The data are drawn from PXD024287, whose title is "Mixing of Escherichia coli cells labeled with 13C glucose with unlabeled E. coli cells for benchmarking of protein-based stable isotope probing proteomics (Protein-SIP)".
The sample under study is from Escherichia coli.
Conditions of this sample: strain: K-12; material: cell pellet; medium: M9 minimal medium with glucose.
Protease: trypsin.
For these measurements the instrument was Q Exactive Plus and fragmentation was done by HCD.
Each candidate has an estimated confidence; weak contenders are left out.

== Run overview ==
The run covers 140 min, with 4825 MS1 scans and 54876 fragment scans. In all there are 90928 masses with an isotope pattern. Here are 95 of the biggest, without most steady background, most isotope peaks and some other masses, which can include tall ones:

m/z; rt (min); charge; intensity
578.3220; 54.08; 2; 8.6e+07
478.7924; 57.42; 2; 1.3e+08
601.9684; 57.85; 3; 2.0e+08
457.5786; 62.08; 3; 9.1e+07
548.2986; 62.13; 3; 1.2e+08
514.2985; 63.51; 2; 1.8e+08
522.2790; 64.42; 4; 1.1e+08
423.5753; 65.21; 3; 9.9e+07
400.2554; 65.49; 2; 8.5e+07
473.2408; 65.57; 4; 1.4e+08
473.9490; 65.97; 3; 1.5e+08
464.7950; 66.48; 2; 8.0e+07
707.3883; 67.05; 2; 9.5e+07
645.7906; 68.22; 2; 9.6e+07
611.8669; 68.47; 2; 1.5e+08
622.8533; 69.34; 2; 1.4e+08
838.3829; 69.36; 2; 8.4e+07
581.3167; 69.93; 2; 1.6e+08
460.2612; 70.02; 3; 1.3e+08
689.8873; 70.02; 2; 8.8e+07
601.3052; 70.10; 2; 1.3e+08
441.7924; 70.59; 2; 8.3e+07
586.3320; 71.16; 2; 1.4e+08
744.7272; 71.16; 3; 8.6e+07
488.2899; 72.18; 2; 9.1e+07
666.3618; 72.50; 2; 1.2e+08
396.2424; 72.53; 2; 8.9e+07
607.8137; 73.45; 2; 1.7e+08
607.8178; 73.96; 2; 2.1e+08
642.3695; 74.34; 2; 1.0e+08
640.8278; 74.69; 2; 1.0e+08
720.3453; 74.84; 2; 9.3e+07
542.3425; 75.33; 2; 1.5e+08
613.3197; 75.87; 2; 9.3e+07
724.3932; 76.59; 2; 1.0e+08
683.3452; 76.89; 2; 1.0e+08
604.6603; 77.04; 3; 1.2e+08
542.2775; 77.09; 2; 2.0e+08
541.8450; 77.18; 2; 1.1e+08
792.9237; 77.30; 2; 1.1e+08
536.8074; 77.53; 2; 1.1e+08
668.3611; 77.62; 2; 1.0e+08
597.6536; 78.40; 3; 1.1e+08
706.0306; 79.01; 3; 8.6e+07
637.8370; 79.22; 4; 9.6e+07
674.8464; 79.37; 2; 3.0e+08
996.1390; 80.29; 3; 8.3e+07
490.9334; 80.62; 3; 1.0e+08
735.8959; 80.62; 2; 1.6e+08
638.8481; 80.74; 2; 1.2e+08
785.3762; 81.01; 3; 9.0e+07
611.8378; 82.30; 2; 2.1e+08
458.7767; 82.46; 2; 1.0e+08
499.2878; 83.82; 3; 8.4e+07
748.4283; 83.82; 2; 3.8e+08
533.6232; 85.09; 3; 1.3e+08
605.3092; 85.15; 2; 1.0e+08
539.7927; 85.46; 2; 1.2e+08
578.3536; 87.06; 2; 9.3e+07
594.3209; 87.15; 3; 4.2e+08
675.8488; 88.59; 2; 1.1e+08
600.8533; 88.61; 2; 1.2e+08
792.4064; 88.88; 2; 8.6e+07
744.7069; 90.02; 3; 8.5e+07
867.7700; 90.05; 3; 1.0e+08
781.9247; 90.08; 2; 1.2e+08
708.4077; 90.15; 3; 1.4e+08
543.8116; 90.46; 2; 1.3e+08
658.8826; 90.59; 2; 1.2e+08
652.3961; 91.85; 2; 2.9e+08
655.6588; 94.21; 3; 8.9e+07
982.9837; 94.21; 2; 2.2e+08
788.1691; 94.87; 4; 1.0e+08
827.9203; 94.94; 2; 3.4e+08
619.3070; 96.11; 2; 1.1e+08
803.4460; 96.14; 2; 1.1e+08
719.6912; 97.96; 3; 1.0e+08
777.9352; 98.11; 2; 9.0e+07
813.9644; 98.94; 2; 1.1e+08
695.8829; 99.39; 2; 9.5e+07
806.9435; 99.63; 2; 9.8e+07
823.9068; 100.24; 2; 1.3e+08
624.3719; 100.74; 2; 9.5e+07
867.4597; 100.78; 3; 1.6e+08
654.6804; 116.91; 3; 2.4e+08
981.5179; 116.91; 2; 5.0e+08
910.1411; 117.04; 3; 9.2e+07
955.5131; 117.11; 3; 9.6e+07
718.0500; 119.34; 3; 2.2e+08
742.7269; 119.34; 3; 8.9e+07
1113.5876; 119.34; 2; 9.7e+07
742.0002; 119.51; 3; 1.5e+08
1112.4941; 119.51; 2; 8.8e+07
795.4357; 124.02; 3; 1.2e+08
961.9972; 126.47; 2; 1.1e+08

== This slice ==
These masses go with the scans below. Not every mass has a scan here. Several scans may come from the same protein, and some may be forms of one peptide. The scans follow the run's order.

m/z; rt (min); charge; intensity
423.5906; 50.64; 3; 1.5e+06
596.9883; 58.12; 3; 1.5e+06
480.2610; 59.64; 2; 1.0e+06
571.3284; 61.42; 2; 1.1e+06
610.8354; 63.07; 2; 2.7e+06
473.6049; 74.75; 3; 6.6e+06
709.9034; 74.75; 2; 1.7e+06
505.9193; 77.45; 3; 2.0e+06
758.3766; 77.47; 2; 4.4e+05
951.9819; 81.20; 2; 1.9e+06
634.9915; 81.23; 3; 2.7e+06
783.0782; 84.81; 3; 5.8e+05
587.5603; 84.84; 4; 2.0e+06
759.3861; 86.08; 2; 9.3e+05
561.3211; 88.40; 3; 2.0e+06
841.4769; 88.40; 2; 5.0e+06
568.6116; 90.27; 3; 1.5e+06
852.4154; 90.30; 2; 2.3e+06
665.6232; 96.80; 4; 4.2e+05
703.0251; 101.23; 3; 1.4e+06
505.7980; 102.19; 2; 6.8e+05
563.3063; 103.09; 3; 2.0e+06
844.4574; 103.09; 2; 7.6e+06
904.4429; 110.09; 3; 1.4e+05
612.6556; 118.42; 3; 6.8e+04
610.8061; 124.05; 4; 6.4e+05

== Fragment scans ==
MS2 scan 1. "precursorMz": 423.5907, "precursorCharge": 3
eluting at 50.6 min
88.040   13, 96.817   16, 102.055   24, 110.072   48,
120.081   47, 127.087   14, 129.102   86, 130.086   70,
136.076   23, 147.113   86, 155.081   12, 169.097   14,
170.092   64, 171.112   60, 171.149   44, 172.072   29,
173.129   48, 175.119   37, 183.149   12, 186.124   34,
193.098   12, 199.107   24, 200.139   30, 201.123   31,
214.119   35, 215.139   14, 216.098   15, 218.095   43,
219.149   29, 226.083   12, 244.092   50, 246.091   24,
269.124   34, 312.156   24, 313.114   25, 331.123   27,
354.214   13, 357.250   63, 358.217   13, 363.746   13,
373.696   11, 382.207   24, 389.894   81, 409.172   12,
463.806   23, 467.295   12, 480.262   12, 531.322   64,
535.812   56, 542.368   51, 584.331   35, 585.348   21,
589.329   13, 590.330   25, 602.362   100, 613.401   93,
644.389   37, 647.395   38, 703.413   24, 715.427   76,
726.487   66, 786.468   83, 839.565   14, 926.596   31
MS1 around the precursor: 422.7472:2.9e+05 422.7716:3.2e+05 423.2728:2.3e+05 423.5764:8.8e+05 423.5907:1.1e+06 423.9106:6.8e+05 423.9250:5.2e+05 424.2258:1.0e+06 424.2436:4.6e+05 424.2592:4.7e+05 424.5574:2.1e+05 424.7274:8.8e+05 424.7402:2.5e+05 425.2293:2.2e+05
Possible sequences:
1. VNESLLAGKPIK | 0.99
Fragment ions: immonium E (102.055), y1-H2O (129.102), y1-NH3 (130.086), y1 (147.113), a2 (186.124), b2 (214.119), internal-NES-H2O (313.114), internal-NES (331.123), internal-AGKP (354.214), y3 (357.250), y7 2+ (363.746), y9 2+ (463.806), y5 (542.368), y11 2+ (585.348), y6 (613.401), y7 (726.487), y8 (839.565), y9 (926.596)

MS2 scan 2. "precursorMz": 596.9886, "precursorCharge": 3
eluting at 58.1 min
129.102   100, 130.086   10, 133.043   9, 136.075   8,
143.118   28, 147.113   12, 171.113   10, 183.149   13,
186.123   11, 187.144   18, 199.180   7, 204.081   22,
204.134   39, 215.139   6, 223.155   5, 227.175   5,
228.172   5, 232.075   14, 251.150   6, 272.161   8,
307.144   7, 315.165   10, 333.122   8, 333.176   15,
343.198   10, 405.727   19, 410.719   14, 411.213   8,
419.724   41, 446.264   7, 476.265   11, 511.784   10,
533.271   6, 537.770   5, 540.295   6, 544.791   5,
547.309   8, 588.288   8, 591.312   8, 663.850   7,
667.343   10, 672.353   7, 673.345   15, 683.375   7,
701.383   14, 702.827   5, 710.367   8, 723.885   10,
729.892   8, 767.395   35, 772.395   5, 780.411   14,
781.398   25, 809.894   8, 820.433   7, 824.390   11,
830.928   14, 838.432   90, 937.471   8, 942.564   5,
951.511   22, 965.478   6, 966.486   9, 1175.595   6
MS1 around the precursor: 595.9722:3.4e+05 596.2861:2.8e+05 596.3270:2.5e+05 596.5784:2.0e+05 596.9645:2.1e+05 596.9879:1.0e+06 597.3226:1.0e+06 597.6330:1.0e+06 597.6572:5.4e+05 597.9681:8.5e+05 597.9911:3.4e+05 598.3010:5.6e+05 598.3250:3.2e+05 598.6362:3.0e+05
Possible sequences:
1. KVDIGTSHIAGYTLEGK | 0.99
Fragment ions: y1-H2O (129.102), y1-NH3 (130.086), immonium Y (136.075), internal-IG-CO (143.118), y1 (147.113), internal-IG (171.113), y2-H2O (186.123), internal-TL-CO (187.144), y2 (204.134), internal-TL (215.139), internal-HI-CO (223.155), b2 (228.172), internal-HI (251.150), internal-IGT (272.161), y3-H2O (315.165), y3 (333.176), b3 (343.198), b8-H2O 2+ (410.719), b8-NH3 2+ (411.213), b8 2+ (419.724), y4 (446.264), b9 2+ (476.265), b10 2+ (511.784), b11 2+ (540.295), y10 2+ (544.791), y5 (547.309), parent-NH3 3+ (591.312), y13 2+ (667.343), b13 2+ (672.353), b7-H2O (683.375), b7 (701.383), y6 (710.367), y14 2+ (723.885), y7 (767.395), y15-H2O 2+ (772.395), y15 2+ (781.398), b8-H2O (820.433), y16 2+ (830.928), b8 (838.432), y11 (1175.595)

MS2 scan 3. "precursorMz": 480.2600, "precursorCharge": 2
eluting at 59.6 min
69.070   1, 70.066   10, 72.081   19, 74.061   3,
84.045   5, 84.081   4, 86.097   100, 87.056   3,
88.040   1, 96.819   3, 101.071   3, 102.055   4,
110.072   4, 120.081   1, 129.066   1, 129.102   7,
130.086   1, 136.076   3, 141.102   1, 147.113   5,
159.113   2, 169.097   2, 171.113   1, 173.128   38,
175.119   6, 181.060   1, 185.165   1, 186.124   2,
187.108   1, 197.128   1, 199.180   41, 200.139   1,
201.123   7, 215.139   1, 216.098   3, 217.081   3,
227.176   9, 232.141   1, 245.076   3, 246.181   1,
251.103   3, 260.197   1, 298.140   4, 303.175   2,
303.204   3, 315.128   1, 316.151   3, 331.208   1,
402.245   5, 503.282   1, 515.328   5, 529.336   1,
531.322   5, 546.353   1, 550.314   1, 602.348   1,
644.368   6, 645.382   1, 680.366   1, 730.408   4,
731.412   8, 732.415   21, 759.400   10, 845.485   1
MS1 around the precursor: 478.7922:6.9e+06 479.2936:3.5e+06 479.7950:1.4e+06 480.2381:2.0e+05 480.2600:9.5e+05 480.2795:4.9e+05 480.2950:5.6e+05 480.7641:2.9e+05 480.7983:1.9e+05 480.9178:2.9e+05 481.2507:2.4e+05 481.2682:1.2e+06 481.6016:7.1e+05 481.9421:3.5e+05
Possible sequences:
1. SLDELVQR | 0.99
Fragment ions: immonium V (72.081), immonium E-H2O (84.045), immonium L/I (86.097), immonium D (88.040), immonium Q (101.071), immonium E (102.055), a2 (173.128), y1 (175.119), b2 (201.123), internal-DE-CO (217.081), internal-DE (245.076), b3-H2O (298.140), y2 (303.175), b3 (316.151), y3 (402.245), y4 (515.328), y5 (644.368), y6 (759.400)

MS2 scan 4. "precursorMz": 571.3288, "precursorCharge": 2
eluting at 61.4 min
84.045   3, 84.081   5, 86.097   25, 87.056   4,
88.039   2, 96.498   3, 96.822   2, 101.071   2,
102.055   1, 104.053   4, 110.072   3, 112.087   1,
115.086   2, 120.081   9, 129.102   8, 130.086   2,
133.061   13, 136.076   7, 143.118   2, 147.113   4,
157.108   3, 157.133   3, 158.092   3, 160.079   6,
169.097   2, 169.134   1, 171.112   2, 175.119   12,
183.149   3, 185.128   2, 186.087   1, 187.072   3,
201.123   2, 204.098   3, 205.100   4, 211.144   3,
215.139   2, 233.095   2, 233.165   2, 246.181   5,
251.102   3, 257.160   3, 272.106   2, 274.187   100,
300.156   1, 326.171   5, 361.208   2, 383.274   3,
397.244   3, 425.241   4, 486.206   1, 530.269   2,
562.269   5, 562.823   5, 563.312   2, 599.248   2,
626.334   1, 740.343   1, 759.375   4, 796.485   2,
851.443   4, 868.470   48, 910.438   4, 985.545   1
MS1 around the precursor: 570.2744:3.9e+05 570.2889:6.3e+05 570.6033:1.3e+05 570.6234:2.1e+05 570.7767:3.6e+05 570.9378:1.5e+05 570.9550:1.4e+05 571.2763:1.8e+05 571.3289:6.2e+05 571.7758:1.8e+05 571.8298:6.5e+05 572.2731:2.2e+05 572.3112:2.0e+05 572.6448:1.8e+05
Possible sequences:
1. RIIPC(+57.02)LDVR | 0.98
Fragment ions: immonium L/I (86.097), immonium D (88.039), immonium R-NH3 (112.087), y1-H2O (157.108), y1-NH3 (158.092), y1 (175.119), internal-IP-CO (183.149), internal-IP (211.144), y2-NH3 (257.160), y2 (274.187), b3 (383.274), parent-NH3 2+ (562.823), y6 (759.375), b7-NH3 (851.443), b7 (868.470), y8 (985.545)

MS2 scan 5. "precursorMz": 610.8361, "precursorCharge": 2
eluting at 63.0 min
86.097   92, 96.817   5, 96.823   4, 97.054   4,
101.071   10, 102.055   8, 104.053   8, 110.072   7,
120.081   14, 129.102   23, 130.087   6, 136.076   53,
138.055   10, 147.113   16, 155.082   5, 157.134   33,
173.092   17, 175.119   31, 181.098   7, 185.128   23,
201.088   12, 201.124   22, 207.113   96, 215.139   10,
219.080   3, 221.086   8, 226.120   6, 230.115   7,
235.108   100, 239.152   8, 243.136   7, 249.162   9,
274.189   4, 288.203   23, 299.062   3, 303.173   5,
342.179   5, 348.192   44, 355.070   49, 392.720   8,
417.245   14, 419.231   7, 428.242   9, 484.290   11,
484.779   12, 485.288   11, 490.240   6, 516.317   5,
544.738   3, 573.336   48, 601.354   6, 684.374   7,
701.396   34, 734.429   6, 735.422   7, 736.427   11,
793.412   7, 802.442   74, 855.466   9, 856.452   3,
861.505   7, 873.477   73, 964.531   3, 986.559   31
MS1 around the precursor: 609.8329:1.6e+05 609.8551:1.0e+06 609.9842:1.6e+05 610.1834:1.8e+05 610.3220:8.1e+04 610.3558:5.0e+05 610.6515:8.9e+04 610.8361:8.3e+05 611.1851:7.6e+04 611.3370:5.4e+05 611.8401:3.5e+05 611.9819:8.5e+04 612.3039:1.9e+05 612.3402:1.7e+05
Possible sequences:
1. AYLATQGVEIR | 0.99
Fragment ions: immonium L/I (86.097), immonium Q (101.071), immonium E (102.055), immonium Y (136.076), internal-AT-H2O (155.082), internal-LA-CO (157.134), internal-AT (173.092), y1 (175.119), internal-LA (185.128), a2 (207.113), internal-EI-CO (215.139), internal-TQ (230.115), b2 (235.108), internal-EI (243.136), y2 (288.203), b3 (348.192), y7-H2O 2+ (392.720), y3 (417.245), b4 (419.231), y8-H2O 2+ (428.242), y9-H2O 2+ (484.779), y4 (516.317), y5 (573.336), y6-NH3 (684.374), y6 (701.396), y7 (802.442), y8-H2O (855.466), y8-NH3 (856.452), y8 (873.477), y9 (986.559)

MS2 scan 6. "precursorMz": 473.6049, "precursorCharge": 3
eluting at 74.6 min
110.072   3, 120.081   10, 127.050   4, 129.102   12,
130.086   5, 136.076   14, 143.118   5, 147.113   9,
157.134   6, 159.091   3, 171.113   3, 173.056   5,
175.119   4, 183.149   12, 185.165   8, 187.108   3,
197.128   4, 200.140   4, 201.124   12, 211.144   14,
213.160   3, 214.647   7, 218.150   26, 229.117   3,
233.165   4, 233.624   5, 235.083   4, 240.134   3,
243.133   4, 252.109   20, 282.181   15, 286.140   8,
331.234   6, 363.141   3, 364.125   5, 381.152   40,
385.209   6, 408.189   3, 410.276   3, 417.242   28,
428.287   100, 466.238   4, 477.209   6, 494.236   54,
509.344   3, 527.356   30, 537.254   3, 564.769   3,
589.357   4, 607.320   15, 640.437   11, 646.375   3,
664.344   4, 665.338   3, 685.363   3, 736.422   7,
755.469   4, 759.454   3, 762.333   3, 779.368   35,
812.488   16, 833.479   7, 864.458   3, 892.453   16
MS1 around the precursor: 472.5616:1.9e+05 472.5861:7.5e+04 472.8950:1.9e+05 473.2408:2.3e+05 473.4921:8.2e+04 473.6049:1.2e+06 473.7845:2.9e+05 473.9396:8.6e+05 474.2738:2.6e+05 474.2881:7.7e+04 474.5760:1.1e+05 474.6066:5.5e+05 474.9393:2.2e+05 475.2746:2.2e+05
Possible sequences:
1. NHEIIGDIVPLAK | 0.99
Fragment ions: immonium H (110.072), y1-H2O (129.102), y1-NH3 (130.086), internal-IG-CO (143.118), y1 (147.113), internal-IG (171.113), internal-GD (173.056), internal-PL-CO (183.149), internal-IV-CO (185.165), internal-VP (197.128), y2-H2O (200.140), y2-NH3 (201.124), internal-PL (211.144), internal-IV (213.160), y4 2+ (214.647), y2 (218.150), internal-DI (229.117), b2-NH3 (235.083), internal-EI (243.133), b2 (252.109), internal-PLA (282.181), internal-IGD (286.140), y3 (331.234), b3-H2O (363.141), b3-NH3 (364.125), b3 (381.152), internal-GDIV (385.209), y4-H2O (410.276), y4 (428.287), a4 (466.238), b4-NH3 (477.209), b4 (494.236), y5 (527.356), b5 (607.320), y6 (640.437), b6 (664.344), y7 (755.469), b7 (779.368), y8 (812.488), a8 (864.458), b8 (892.453)

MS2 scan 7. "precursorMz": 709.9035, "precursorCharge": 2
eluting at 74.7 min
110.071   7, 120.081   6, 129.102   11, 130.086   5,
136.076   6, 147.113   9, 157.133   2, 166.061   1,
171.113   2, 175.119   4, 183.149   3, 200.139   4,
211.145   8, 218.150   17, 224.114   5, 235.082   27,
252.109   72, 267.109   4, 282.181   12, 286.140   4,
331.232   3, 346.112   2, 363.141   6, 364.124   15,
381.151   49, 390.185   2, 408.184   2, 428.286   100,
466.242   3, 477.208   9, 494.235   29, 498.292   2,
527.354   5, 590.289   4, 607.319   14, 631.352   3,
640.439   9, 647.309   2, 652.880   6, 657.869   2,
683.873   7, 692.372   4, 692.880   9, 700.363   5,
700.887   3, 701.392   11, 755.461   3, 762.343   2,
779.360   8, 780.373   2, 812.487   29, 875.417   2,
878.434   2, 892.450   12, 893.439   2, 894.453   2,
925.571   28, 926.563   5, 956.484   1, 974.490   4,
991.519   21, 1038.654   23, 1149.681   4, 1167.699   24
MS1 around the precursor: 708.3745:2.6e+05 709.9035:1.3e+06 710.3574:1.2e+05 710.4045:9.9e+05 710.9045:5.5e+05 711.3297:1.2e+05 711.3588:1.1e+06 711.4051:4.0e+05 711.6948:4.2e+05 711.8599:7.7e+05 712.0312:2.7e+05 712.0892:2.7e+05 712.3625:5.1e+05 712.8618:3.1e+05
The same neutral mass as scan 6, in a different charge state and at about the same time. Shared peaks include scan 6's y1, y2, y3, y4, y5, y6, y7 and y8.
Possible sequences:
1. NHEIIGDIVPLAK | 0.99
Fragment ions: immonium H (110.071), y1-H2O (129.102), y1-NH3 (130.086), y1 (147.113), internal-IG (171.113), internal-PL-CO (183.149), y2-H2O (200.139), internal-PL (211.145), y2 (218.150), a2 (224.114), b2-NH3 (235.082), b2 (252.109), internal-HE (267.109), internal-PLA (282.181), internal-IGD (286.140), y3 (331.232), b3-H2O (363.141), b3-NH3 (364.124), b3 (381.151), b7 2+ (390.185), y4 (428.286), a4 (466.242), b4-NH3 (477.208), b4 (494.235), y5 (527.354), b5-NH3 (590.289), b5 (607.319), y6 (640.439), b6-NH3 (647.309), y12 2+ (652.880), parent-NH3 2+ (701.392), y7 (755.461), b7-NH3 (762.343), b7 (779.360), y8 (812.487), b8-NH3 (875.417), b8 (892.450), y9 (925.571), b9-NH3 (974.490), b9 (991.519), y10 (1038.654), y11-H2O (1149.681), y11 (1167.699)

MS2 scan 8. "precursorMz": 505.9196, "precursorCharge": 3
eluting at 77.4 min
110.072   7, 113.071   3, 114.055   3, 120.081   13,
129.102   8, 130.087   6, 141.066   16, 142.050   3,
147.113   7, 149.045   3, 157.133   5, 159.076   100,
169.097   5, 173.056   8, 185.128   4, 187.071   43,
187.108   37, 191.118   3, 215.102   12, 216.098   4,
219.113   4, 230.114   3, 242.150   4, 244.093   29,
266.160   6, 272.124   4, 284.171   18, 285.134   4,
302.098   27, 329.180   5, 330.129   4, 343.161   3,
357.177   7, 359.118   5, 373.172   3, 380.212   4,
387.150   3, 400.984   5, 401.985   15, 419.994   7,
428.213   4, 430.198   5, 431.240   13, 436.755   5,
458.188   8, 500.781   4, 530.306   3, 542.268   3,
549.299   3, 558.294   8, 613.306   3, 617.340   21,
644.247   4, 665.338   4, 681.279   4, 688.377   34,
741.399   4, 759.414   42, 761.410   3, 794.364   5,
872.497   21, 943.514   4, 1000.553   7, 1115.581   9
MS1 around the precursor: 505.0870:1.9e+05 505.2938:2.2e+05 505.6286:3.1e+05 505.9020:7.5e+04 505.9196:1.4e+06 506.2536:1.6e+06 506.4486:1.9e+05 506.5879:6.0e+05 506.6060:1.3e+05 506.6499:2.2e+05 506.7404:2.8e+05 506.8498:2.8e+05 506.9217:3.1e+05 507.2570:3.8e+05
Possible sequences:
1. DADVDGALAASVFHK | 0.99
Fragment ions: immonium H (110.072), immonium F (120.081), y1-H2O (129.102), y1-NH3 (130.087), y1 (147.113), internal-AL-CO (157.133), a2 (159.076), internal-SV-H2O (169.097), internal-DG (173.056), internal-AL (185.128), b2 (187.071), internal-SV (187.108), internal-DV (215.102), internal-AAS (230.114), internal-GAL (242.150), internal-DGA (244.093), y2-H2O (266.160), internal-VDG (272.124), y2 (284.171), internal-FH (285.134), b3 (302.098), internal-AASV (329.180), internal-DVD (330.129), internal-VDGA (343.161), internal-DGAL (357.177), y7 2+ (380.212), internal-DVDG (387.150), y3 (431.240), y8 2+ (436.755), y10 2+ (500.781), y4 (530.306), y11 2+ (558.294), y5 (617.340), b7 (644.247), y13 2+ (665.338), y6 (688.377), y7-H2O (741.399), y7 (759.414), y8 (872.497), y10 (1000.553), y11 (1115.581)

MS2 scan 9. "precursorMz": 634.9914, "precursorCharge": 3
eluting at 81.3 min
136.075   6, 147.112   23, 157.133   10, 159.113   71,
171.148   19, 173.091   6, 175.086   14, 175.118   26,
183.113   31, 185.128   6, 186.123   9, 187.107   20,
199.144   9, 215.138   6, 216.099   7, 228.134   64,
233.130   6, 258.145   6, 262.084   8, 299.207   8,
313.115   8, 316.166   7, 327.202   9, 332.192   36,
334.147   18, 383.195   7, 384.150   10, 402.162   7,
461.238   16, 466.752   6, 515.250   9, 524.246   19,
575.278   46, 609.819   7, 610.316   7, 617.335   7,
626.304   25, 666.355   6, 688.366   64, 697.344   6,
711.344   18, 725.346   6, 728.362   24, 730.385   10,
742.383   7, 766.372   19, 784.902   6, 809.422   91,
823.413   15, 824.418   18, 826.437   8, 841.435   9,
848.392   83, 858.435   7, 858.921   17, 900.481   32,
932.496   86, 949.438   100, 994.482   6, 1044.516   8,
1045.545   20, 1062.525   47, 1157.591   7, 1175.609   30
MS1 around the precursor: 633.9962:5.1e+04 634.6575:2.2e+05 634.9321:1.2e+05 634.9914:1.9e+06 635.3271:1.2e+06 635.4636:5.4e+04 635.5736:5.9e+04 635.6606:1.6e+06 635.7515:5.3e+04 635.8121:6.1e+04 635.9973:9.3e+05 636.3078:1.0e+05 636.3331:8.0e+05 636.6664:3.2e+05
Possible sequences:
1. GAVVDNTALLTC(+57.02)LNEGQK | 0.99
Fragment ions: y1 (147.112), internal-AL-CO (157.133), internal-VV-CO (171.148), internal-TA (173.091), internal-AL (185.128), internal-VV (199.144), internal-LT (215.138), internal-NT (216.099), b3 (228.134), y2-NH3 (258.145), internal-TC(+57.02) (262.084), a4 (299.207), b4 (327.202), y3 (332.192), internal-DNTA (402.162), y4 (461.238), y5 (575.278), y6 (688.366), b8 (728.362), b9-NH3 (824.418), b9 (841.435), y7 (848.392), y8 (949.438), y9-H2O (1044.516), y9 (1062.525), y10-H2O (1157.591), y10 (1175.609)

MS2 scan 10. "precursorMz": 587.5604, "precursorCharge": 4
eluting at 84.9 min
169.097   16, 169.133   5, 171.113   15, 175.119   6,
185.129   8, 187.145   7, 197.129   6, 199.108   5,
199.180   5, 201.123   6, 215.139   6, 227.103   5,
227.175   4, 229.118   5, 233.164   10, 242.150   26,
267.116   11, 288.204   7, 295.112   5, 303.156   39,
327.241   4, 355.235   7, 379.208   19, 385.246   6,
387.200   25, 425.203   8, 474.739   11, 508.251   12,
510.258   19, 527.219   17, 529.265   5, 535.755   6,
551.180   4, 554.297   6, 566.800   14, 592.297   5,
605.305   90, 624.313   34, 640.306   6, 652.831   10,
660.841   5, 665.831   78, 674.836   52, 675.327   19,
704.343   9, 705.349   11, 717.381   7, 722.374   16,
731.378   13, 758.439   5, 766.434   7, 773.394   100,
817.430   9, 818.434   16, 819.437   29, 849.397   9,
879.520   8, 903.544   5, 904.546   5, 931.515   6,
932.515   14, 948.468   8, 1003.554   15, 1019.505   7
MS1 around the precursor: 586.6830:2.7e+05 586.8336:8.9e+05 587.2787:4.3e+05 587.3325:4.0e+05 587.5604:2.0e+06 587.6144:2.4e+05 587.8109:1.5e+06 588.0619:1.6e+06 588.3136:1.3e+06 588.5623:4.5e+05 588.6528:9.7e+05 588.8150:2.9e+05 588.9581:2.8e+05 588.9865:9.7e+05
Possible sequences:
1. FIGHEQHVALDTLLPAPEFGR | 0.99
Fragment ions: internal-PA (169.097), y1 (175.119), internal-AL (185.129), internal-TL-CO (187.145), internal-TL-H2O (197.129), internal-PE-CO (199.108), internal-LL-CO (199.180), internal-LD-CO (201.123), internal-TL (215.139), internal-PE (227.103), internal-LL (227.175), internal-LD (229.118), a2 (233.164), y5 2+ (303.156), y3 (379.208), y7 2+ (387.200), b7 2+ (425.203), b8 2+ (474.739), y4 (508.251), b9 2+ (510.258), b10 2+ (566.800), y5 (605.305), b11 2+ (624.313), b12-H2O 2+ (665.831), b12 2+ (674.836), b13-H2O 2+ (722.374), b13 2+ (731.378), y7 (773.394), b7 (849.397), b8 (948.468), b9 (1019.505)
Apparently also in the isolation window: GLALLDEELAK [z=2] - b2 (171.113), b3 (242.150), b4 (355.235), y6 (704.343), y7 (817.430)

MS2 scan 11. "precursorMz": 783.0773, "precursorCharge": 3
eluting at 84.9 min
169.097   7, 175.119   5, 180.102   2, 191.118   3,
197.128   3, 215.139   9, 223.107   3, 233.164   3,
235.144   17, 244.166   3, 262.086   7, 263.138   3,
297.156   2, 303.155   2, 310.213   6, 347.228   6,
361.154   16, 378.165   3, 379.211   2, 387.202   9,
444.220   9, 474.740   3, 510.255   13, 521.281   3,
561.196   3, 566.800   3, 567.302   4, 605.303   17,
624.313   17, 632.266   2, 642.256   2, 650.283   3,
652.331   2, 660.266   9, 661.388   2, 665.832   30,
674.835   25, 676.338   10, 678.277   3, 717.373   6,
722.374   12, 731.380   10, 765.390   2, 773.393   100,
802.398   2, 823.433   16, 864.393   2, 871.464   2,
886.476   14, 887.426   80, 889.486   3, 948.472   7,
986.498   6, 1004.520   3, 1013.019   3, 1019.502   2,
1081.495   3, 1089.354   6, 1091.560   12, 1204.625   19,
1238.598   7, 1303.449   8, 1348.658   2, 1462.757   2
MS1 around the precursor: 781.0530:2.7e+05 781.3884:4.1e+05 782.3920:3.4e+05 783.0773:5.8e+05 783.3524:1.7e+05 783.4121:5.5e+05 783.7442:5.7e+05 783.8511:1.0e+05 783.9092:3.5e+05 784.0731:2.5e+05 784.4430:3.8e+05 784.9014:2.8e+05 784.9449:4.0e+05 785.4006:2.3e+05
Same neutral mass as scan 10, at another charge and at about the same time. The peaks in common include scan 10's b12 2+, b13 2+, y1, y3, y5, y5 2+, y7 and y7 2+.
Possible sequences:
1. FIGHEQHVALDTLLPAPEFGR | 0.99
Fragment ions: internal-PA (169.097), y1 (175.119), internal-TL-H2O (197.128), internal-TL (215.139), a2 (233.164), y5 2+ (303.155), y3 (379.211), y7 2+ (387.202), b8 2+ (474.740), b9 2+ (510.255), b10 2+ (566.800), b10 2+ 13C (567.302), y5 (605.303), b11 2+ (624.313), b12-H2O 2+ (665.832), b12 2+ (674.835), y6 (676.338), b13-H2O 2+ (722.374), b13 2+ (731.380), y7 (773.393), y8 (886.476), b8 (948.472), b9 (1019.502), y20-H2O 2+ (1091.560), b12 (1348.658)

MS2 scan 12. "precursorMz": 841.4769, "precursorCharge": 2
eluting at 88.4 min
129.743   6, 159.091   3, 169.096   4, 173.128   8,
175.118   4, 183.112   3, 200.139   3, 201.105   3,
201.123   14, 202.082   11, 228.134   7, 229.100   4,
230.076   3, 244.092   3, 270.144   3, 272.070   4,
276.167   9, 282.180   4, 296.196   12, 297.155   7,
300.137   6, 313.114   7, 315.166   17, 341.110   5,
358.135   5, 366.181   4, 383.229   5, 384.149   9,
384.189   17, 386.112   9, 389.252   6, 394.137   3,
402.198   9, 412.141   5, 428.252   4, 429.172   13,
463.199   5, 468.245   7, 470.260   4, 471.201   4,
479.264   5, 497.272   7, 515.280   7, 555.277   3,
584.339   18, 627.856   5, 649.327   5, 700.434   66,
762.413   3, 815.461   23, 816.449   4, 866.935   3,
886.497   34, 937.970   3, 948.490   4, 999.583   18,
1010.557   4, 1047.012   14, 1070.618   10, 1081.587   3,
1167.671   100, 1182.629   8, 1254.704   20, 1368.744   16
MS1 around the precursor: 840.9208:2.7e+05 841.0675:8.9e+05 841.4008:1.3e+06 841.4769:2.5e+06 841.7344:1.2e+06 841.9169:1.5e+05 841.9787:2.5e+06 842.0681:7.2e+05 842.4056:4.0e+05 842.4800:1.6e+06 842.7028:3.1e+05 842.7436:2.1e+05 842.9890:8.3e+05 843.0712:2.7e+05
Possible sequences:
1. ISINSPALADPTLITR | 0.99
Fragment ions: internal-PA (169.096), a2 (173.128), y1 (175.118), b2-H2O (183.112), internal-IN-CO (200.139), b2 (201.123), internal-NS (202.082), internal-IN (228.134), y2 (276.167), internal-PAL (282.180), b3-H2O (296.196), internal-SIN-H2O (297.155), internal-SIN (315.166), y3 (389.252), internal-SINS (402.198), b4 (428.252), internal-PALAD (468.245), b5-H2O (497.272), b5 (515.280), y11 2+ (584.339), y12 2+ (627.856), y6 (700.434), y7 (815.461), y8 (886.497), y9 (999.583), y10 (1070.618), y11 (1167.671), y12 (1254.704), y13 (1368.744)

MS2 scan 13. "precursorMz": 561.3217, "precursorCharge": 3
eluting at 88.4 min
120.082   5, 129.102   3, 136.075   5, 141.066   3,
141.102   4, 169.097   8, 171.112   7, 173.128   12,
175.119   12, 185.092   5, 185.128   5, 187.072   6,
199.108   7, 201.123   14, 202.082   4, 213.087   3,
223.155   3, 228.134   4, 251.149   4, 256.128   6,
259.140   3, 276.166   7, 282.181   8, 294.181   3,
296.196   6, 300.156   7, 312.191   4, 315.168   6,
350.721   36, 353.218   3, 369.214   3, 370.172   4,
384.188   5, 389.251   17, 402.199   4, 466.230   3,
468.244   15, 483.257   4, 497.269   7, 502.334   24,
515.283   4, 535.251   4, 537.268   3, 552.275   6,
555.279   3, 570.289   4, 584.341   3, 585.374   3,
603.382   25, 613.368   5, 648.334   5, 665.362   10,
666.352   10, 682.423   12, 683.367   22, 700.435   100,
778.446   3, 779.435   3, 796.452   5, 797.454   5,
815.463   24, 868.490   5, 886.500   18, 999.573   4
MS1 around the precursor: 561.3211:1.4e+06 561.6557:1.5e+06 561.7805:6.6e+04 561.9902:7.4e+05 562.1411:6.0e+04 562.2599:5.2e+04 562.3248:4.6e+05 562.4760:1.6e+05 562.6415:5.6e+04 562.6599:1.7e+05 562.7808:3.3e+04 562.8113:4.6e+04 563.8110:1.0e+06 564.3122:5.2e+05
The same neutral mass as scan 12, in a different charge state and at about the same time. The peaks in common include that scan's b5, y1, y2, y3, y6, y7, y8 and y11 2+.
Possible sequences:
1. ISINSPALADPTLITR | 0.99
Fragment ions: internal-PA-CO (141.102), internal-PA (169.097), internal-PT-CO (171.112), a2 (173.128), y1 (175.119), internal-SP (185.092), internal-AL (185.128), internal-AD (187.072), internal-PT (199.108), b2 (201.123), internal-NS (202.082), internal-DP (213.087), internal-IN (228.134), internal-SPA (256.128), y2-NH3 (259.140), y2 (276.166), internal-PAL (282.181), internal-PTL-H2O (294.181), b3-H2O (296.196), internal-LAD (300.156), internal-PTL (312.191), internal-SIN (315.168), y6 2+ (350.721), internal-PALA (353.218), internal-SPAL (369.214), internal-NSPA (370.172), y3 (389.251), internal-SINS (402.199), internal-PALAD (468.244), b5-H2O (497.269), y4 (502.334), b5 (515.283), y11 2+ (584.341), y5-H2O (585.374), y5 (603.382), b7-H2O (665.362), b7-NH3 (666.352), y6-H2O (682.423), b7 (683.367), y6 (700.435), b8-H2O (778.446), b8-NH3 (779.435), b8 (796.452), y7-H2O (797.454), y7 (815.463), y8-H2O (868.490), y8 (886.500)

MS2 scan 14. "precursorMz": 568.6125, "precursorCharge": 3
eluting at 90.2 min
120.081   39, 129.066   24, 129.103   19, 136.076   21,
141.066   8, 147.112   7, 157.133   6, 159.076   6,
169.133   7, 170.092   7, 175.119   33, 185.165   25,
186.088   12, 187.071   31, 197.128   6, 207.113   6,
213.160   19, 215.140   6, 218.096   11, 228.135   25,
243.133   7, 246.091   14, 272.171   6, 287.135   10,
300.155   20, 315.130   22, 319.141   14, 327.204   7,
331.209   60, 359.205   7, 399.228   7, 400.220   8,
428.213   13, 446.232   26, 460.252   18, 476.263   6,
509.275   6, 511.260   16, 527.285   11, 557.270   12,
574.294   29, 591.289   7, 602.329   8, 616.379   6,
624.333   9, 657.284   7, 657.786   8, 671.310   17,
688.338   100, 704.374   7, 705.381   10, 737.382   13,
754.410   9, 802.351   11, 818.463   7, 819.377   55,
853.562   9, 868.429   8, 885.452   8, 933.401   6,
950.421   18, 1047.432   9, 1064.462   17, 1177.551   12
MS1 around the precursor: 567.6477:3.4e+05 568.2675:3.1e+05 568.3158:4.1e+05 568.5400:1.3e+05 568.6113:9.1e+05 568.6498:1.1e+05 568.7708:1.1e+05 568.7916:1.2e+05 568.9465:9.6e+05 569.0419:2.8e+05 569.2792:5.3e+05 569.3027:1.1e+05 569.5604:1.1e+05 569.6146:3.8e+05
Possible sequences:
1. GAGEIVLNMMNQDGVR | 0.99
Fragment ions: b2 (129.066), internal-GE-CO (159.076), y1 (175.119), internal-IV-CO (185.165), b3 (186.088), internal-GE (187.071), internal-IV (213.160), internal-EI-CO (215.140), internal-NM-CO (218.096), internal-LN (228.135), internal-EI (243.133), internal-NM (246.091), a4 (287.135), internal-GEI (300.155), b4 (315.130), internal-VLN (327.204), y3 (331.209), a5 (400.220), b5 (428.213), y4 (446.232), b6-H2O (509.275), b6 (527.285), y5-NH3 (557.270), y5 (574.294), y6-NH3 (671.310), y6 (688.338), b8-NH3 (737.382), b8 (754.410), y7-NH3 (802.351), y7 (819.377), b9-NH3 (868.429), b9 (885.452), y8-NH3 (933.401), y8 (950.421), y9-NH3 (1047.432), y9 (1064.462), y10 (1177.551)

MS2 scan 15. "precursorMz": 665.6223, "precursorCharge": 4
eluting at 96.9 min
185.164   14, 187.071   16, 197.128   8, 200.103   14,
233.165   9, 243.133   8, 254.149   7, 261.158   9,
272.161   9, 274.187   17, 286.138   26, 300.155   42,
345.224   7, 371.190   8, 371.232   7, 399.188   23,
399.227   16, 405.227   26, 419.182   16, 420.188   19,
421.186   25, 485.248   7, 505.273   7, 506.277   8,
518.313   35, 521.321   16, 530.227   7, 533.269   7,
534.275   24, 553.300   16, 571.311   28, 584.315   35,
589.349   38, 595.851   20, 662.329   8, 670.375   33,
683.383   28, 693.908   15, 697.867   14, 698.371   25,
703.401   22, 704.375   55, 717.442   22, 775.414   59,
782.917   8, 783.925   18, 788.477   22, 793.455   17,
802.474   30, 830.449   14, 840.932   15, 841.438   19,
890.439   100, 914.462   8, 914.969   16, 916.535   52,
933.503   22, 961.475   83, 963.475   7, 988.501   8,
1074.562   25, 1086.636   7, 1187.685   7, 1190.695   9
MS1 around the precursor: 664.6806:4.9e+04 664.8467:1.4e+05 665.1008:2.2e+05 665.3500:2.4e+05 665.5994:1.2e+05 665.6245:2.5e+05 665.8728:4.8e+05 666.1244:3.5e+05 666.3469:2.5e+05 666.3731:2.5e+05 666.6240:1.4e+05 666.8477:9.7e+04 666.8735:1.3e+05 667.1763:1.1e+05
Possible sequences:
1. LGEVTAVPGRPIPVAQLADADALMVR | 0.99
Fragment ions: internal-GE (187.071), internal-VP (197.128), internal-AQ (200.103), internal-VPG (254.149), a3 (272.161), y2 (274.187), internal-GEV (286.138), b3 (300.155), internal-LADA (371.190), a4 (371.232), b4 (399.227), y3 (405.227), y4 (518.313), internal-PGRPI (521.321), b6-H2O (553.300), b6 (571.311), y5 (589.349), b12 2+ (595.851), b7 (670.375), b14 2+ (693.908), y6 (704.375), y7 (775.414), b16 2+ (793.455), y24 3+ (830.449), y8 (890.439), y9 (961.475), y10 (1074.562), b12 (1190.695)

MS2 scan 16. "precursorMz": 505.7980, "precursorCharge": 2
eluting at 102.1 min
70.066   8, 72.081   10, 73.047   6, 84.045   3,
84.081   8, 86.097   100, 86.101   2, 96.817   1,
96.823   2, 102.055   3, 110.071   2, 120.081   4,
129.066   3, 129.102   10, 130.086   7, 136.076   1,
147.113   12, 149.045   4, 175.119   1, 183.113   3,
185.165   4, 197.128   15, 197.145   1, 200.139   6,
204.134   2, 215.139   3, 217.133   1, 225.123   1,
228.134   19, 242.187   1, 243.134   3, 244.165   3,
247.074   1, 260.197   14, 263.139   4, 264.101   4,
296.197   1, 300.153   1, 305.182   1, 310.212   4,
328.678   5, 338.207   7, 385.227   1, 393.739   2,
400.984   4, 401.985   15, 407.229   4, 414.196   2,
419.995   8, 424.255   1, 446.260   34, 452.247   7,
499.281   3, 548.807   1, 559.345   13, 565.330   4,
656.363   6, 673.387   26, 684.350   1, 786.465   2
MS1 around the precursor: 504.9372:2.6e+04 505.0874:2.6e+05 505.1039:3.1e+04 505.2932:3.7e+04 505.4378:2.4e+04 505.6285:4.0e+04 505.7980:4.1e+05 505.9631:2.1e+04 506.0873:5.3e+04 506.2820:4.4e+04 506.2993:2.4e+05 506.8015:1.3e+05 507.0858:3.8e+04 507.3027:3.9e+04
Possible sequences:
1. (-17.03)-QIINIGELK | 0.99
Fragment ions: a1 (84.045), immonium K-NH3 (84.081), immonium L/I (86.097), immonium E (102.055), y1-H2O (129.102), y1-NH3 (130.086), y1 (147.113), a2 (197.128), internal-IN-CO (200.139), internal-EL-CO (215.139), b2 (225.123), internal-IN (228.134), y2-H2O (242.187), internal-EL (243.134), y2 (260.197), internal-IGE (300.153), a3 (310.212), b3 (338.207), y7-NH3 2+ (385.227), y7 2+ (393.739), internal-NIGE (414.196), a4 (424.255), y4 (446.260), b4 (452.247), y5 (559.345), b5 (565.330), y6-NH3 (656.363), y6 (673.387), y7 (786.465)

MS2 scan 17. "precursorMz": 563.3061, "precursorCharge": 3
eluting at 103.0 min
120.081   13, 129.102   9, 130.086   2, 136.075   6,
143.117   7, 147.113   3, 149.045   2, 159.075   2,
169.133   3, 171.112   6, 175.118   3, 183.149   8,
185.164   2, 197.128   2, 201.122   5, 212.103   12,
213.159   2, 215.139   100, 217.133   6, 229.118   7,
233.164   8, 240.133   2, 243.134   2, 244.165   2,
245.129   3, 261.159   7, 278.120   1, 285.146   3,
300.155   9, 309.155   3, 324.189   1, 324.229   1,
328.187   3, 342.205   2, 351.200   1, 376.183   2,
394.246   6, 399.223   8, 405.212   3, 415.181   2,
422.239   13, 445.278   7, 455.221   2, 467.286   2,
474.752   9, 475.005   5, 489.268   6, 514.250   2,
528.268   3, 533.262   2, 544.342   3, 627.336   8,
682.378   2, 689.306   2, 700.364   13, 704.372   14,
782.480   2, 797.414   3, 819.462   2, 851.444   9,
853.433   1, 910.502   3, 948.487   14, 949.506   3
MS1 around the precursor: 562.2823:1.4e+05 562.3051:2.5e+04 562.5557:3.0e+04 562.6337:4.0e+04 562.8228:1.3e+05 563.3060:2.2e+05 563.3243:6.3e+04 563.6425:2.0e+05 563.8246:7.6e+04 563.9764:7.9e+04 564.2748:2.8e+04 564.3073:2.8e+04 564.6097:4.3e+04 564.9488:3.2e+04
Possible sequences:
1. VAEVIDIPFC(+57.02)VAGGIK | 0.99
Fragment ions: immonium F (120.081), y1-H2O (129.102), y1-NH3 (130.086), a2 (143.117), y1 (147.113), b2 (171.112), b3 (300.155), internal-VID (328.187), b4 (399.223), y5 (445.278), y9 2+ (474.752), y6 (544.342), b6 (627.336), y7 (704.372), b8-H2O (819.462), y8 (851.444), y9 (948.487)

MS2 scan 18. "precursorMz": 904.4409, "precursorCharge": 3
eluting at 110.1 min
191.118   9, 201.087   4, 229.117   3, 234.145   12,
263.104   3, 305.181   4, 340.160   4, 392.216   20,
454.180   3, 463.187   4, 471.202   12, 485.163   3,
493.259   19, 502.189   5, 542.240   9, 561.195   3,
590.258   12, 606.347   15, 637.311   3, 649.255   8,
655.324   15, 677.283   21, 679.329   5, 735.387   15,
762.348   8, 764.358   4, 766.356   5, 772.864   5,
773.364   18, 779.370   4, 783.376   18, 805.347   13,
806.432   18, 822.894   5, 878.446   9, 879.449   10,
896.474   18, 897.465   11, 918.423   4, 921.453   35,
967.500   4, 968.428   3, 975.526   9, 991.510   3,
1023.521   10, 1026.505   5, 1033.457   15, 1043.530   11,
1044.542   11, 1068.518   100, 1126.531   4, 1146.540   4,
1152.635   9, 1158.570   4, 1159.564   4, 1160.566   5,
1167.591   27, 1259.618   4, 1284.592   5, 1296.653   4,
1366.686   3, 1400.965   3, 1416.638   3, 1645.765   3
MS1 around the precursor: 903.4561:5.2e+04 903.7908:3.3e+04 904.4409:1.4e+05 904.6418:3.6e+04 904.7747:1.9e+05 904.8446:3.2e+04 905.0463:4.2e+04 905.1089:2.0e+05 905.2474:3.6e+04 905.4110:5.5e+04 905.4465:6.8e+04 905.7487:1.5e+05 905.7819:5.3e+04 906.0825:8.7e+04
Possible sequences:
1. MGPGQALQLFDGSNQVFDAEITSASK | 0.99
Fragment ions: internal-AE (201.087), y2 (234.145), internal-FD (263.104), y3 (305.181), internal-GPGQ (340.160), y4 (392.216), b5-NH3 (454.180), b5 (471.202), y5 (493.259), b6 (542.240), y6 (606.347), b7-H2O (637.311), b7 (655.324), y7 (735.387), b8-NH3 (766.356), b8 (783.376), y8 (806.432), b9-H2O (878.446), b9-NH3 (879.449), b9 (896.474), y9 (921.453), b10-NH3 (1026.505), b10 (1043.530), b10 13C (1044.542), y10 (1068.518), b11 (1158.570), b11 13C (1159.564), b11 13C2 (1160.566), y11 (1167.591), b13-H2O (1284.592), b14 (1416.638)
Apparently also in the isolation window: AFYDPENELTGSMLIDLQSGNEDR [z=3] - y6 (677.283), y7 (805.347), y8 (918.423), y9 (1033.457), y10 (1146.540), y11 (1259.618)

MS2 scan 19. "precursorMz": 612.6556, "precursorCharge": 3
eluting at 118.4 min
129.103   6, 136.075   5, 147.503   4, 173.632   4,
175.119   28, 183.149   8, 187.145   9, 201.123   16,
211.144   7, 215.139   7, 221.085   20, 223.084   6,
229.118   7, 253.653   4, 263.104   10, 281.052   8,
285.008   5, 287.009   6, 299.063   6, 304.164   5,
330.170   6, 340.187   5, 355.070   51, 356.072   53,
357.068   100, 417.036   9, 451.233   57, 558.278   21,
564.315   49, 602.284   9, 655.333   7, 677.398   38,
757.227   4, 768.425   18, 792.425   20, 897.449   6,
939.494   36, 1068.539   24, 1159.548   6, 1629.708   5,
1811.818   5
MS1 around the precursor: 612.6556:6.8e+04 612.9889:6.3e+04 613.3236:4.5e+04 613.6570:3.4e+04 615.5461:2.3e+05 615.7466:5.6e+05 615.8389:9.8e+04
Possible sequences:
1. ITDLDPLEFDLLFER | 0.90
Fragment ions: y1 (175.119), internal-PL-CO (183.149), a2 (187.145), internal-DL-CO (201.123), internal-PL (211.144), b2 (215.139), internal-DL (229.118), internal-FD (263.104), y2 (304.164), b3 (330.170), internal-PLE (340.187), y3 (451.233), b5 (558.278), y4 (564.315), internal-PLEFD (602.284), b6 (655.333), y5 (677.398), b7 (768.425), y6 (792.425), b8 (897.449), y7 (939.494), y8 (1068.539), b10 (1159.548)

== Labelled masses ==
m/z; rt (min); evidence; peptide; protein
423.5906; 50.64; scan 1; VNESLLAGKPIK; pdxB
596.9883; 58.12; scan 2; KVDIGTSHIAGYTLEGK; pdxB
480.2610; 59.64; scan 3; SLDELVQR; pdxB
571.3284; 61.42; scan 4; RIIPC(+57.02)LDVR; hisF
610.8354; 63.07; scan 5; AYLATQGVEIR; hisF
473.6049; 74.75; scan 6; NHEIIGDIVPLAK; hisF
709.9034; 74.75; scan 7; NHEIIGDIVPLAK; hisF
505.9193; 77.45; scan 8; DADVDGALAASVFHK; hisF
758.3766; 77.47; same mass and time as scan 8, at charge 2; DADVDGALAASVFHK; hisF
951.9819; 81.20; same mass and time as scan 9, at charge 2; GAVVDNTALLTC(+57.02)LNEGQK; pdxB
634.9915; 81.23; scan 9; GAVVDNTALLTC(+57.02)LNEGQK; pdxB
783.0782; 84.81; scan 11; FIGHEQHVALDTLLPAPEFGR; pdxB
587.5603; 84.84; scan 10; FIGHEQHVALDTLLPAPEFGR; pdxB
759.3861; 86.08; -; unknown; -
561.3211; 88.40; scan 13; ISINSPALADPTLITR; hisF
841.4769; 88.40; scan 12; ISINSPALADPTLITR; hisF
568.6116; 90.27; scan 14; GAGEIVLNMMNQDGVR; hisF
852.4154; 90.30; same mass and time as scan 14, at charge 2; GAGEIVLNMMNQDGVR; hisF
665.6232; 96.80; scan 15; LGEVTAVPGRPIPVAQLADADALMVR; pdxB
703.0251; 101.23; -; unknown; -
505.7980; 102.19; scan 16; (-17.03)-QIINIGELK; hisF
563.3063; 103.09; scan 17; VAEVIDIPFC(+57.02)VAGGIK; hisF
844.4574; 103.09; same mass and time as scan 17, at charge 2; VAEVIDIPFC(+57.02)VAGGIK; hisF
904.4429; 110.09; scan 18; MGPGQALQLFDGSNQVFDAEITSASK; rsmE
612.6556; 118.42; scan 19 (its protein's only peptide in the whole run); ITDLDPLEFDLLFER; dnaE (rests on one peptide)
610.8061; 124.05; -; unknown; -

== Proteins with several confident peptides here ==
- Scans 1, 2, 3, 9, 10, 11 and 15: 6 peptides of Erythronate-4-phosphate dehydrogenase (pdxB, P05459). These scans cover residues 19-44, 49-60, 160-167, 209-226, 247-263 and 277-297 of its 378 residues.
- Scans 4, 5, 6, 7, 8, 12, 13, 14, 16 and 17: 8 peptides of Imidazole glycerol phosphate synthase subunit HisF (hisF, P60665). These scans cover residues 5-13, 25-37, 69-84, 100-115, 170-185 and 222-256 of its 258 residues.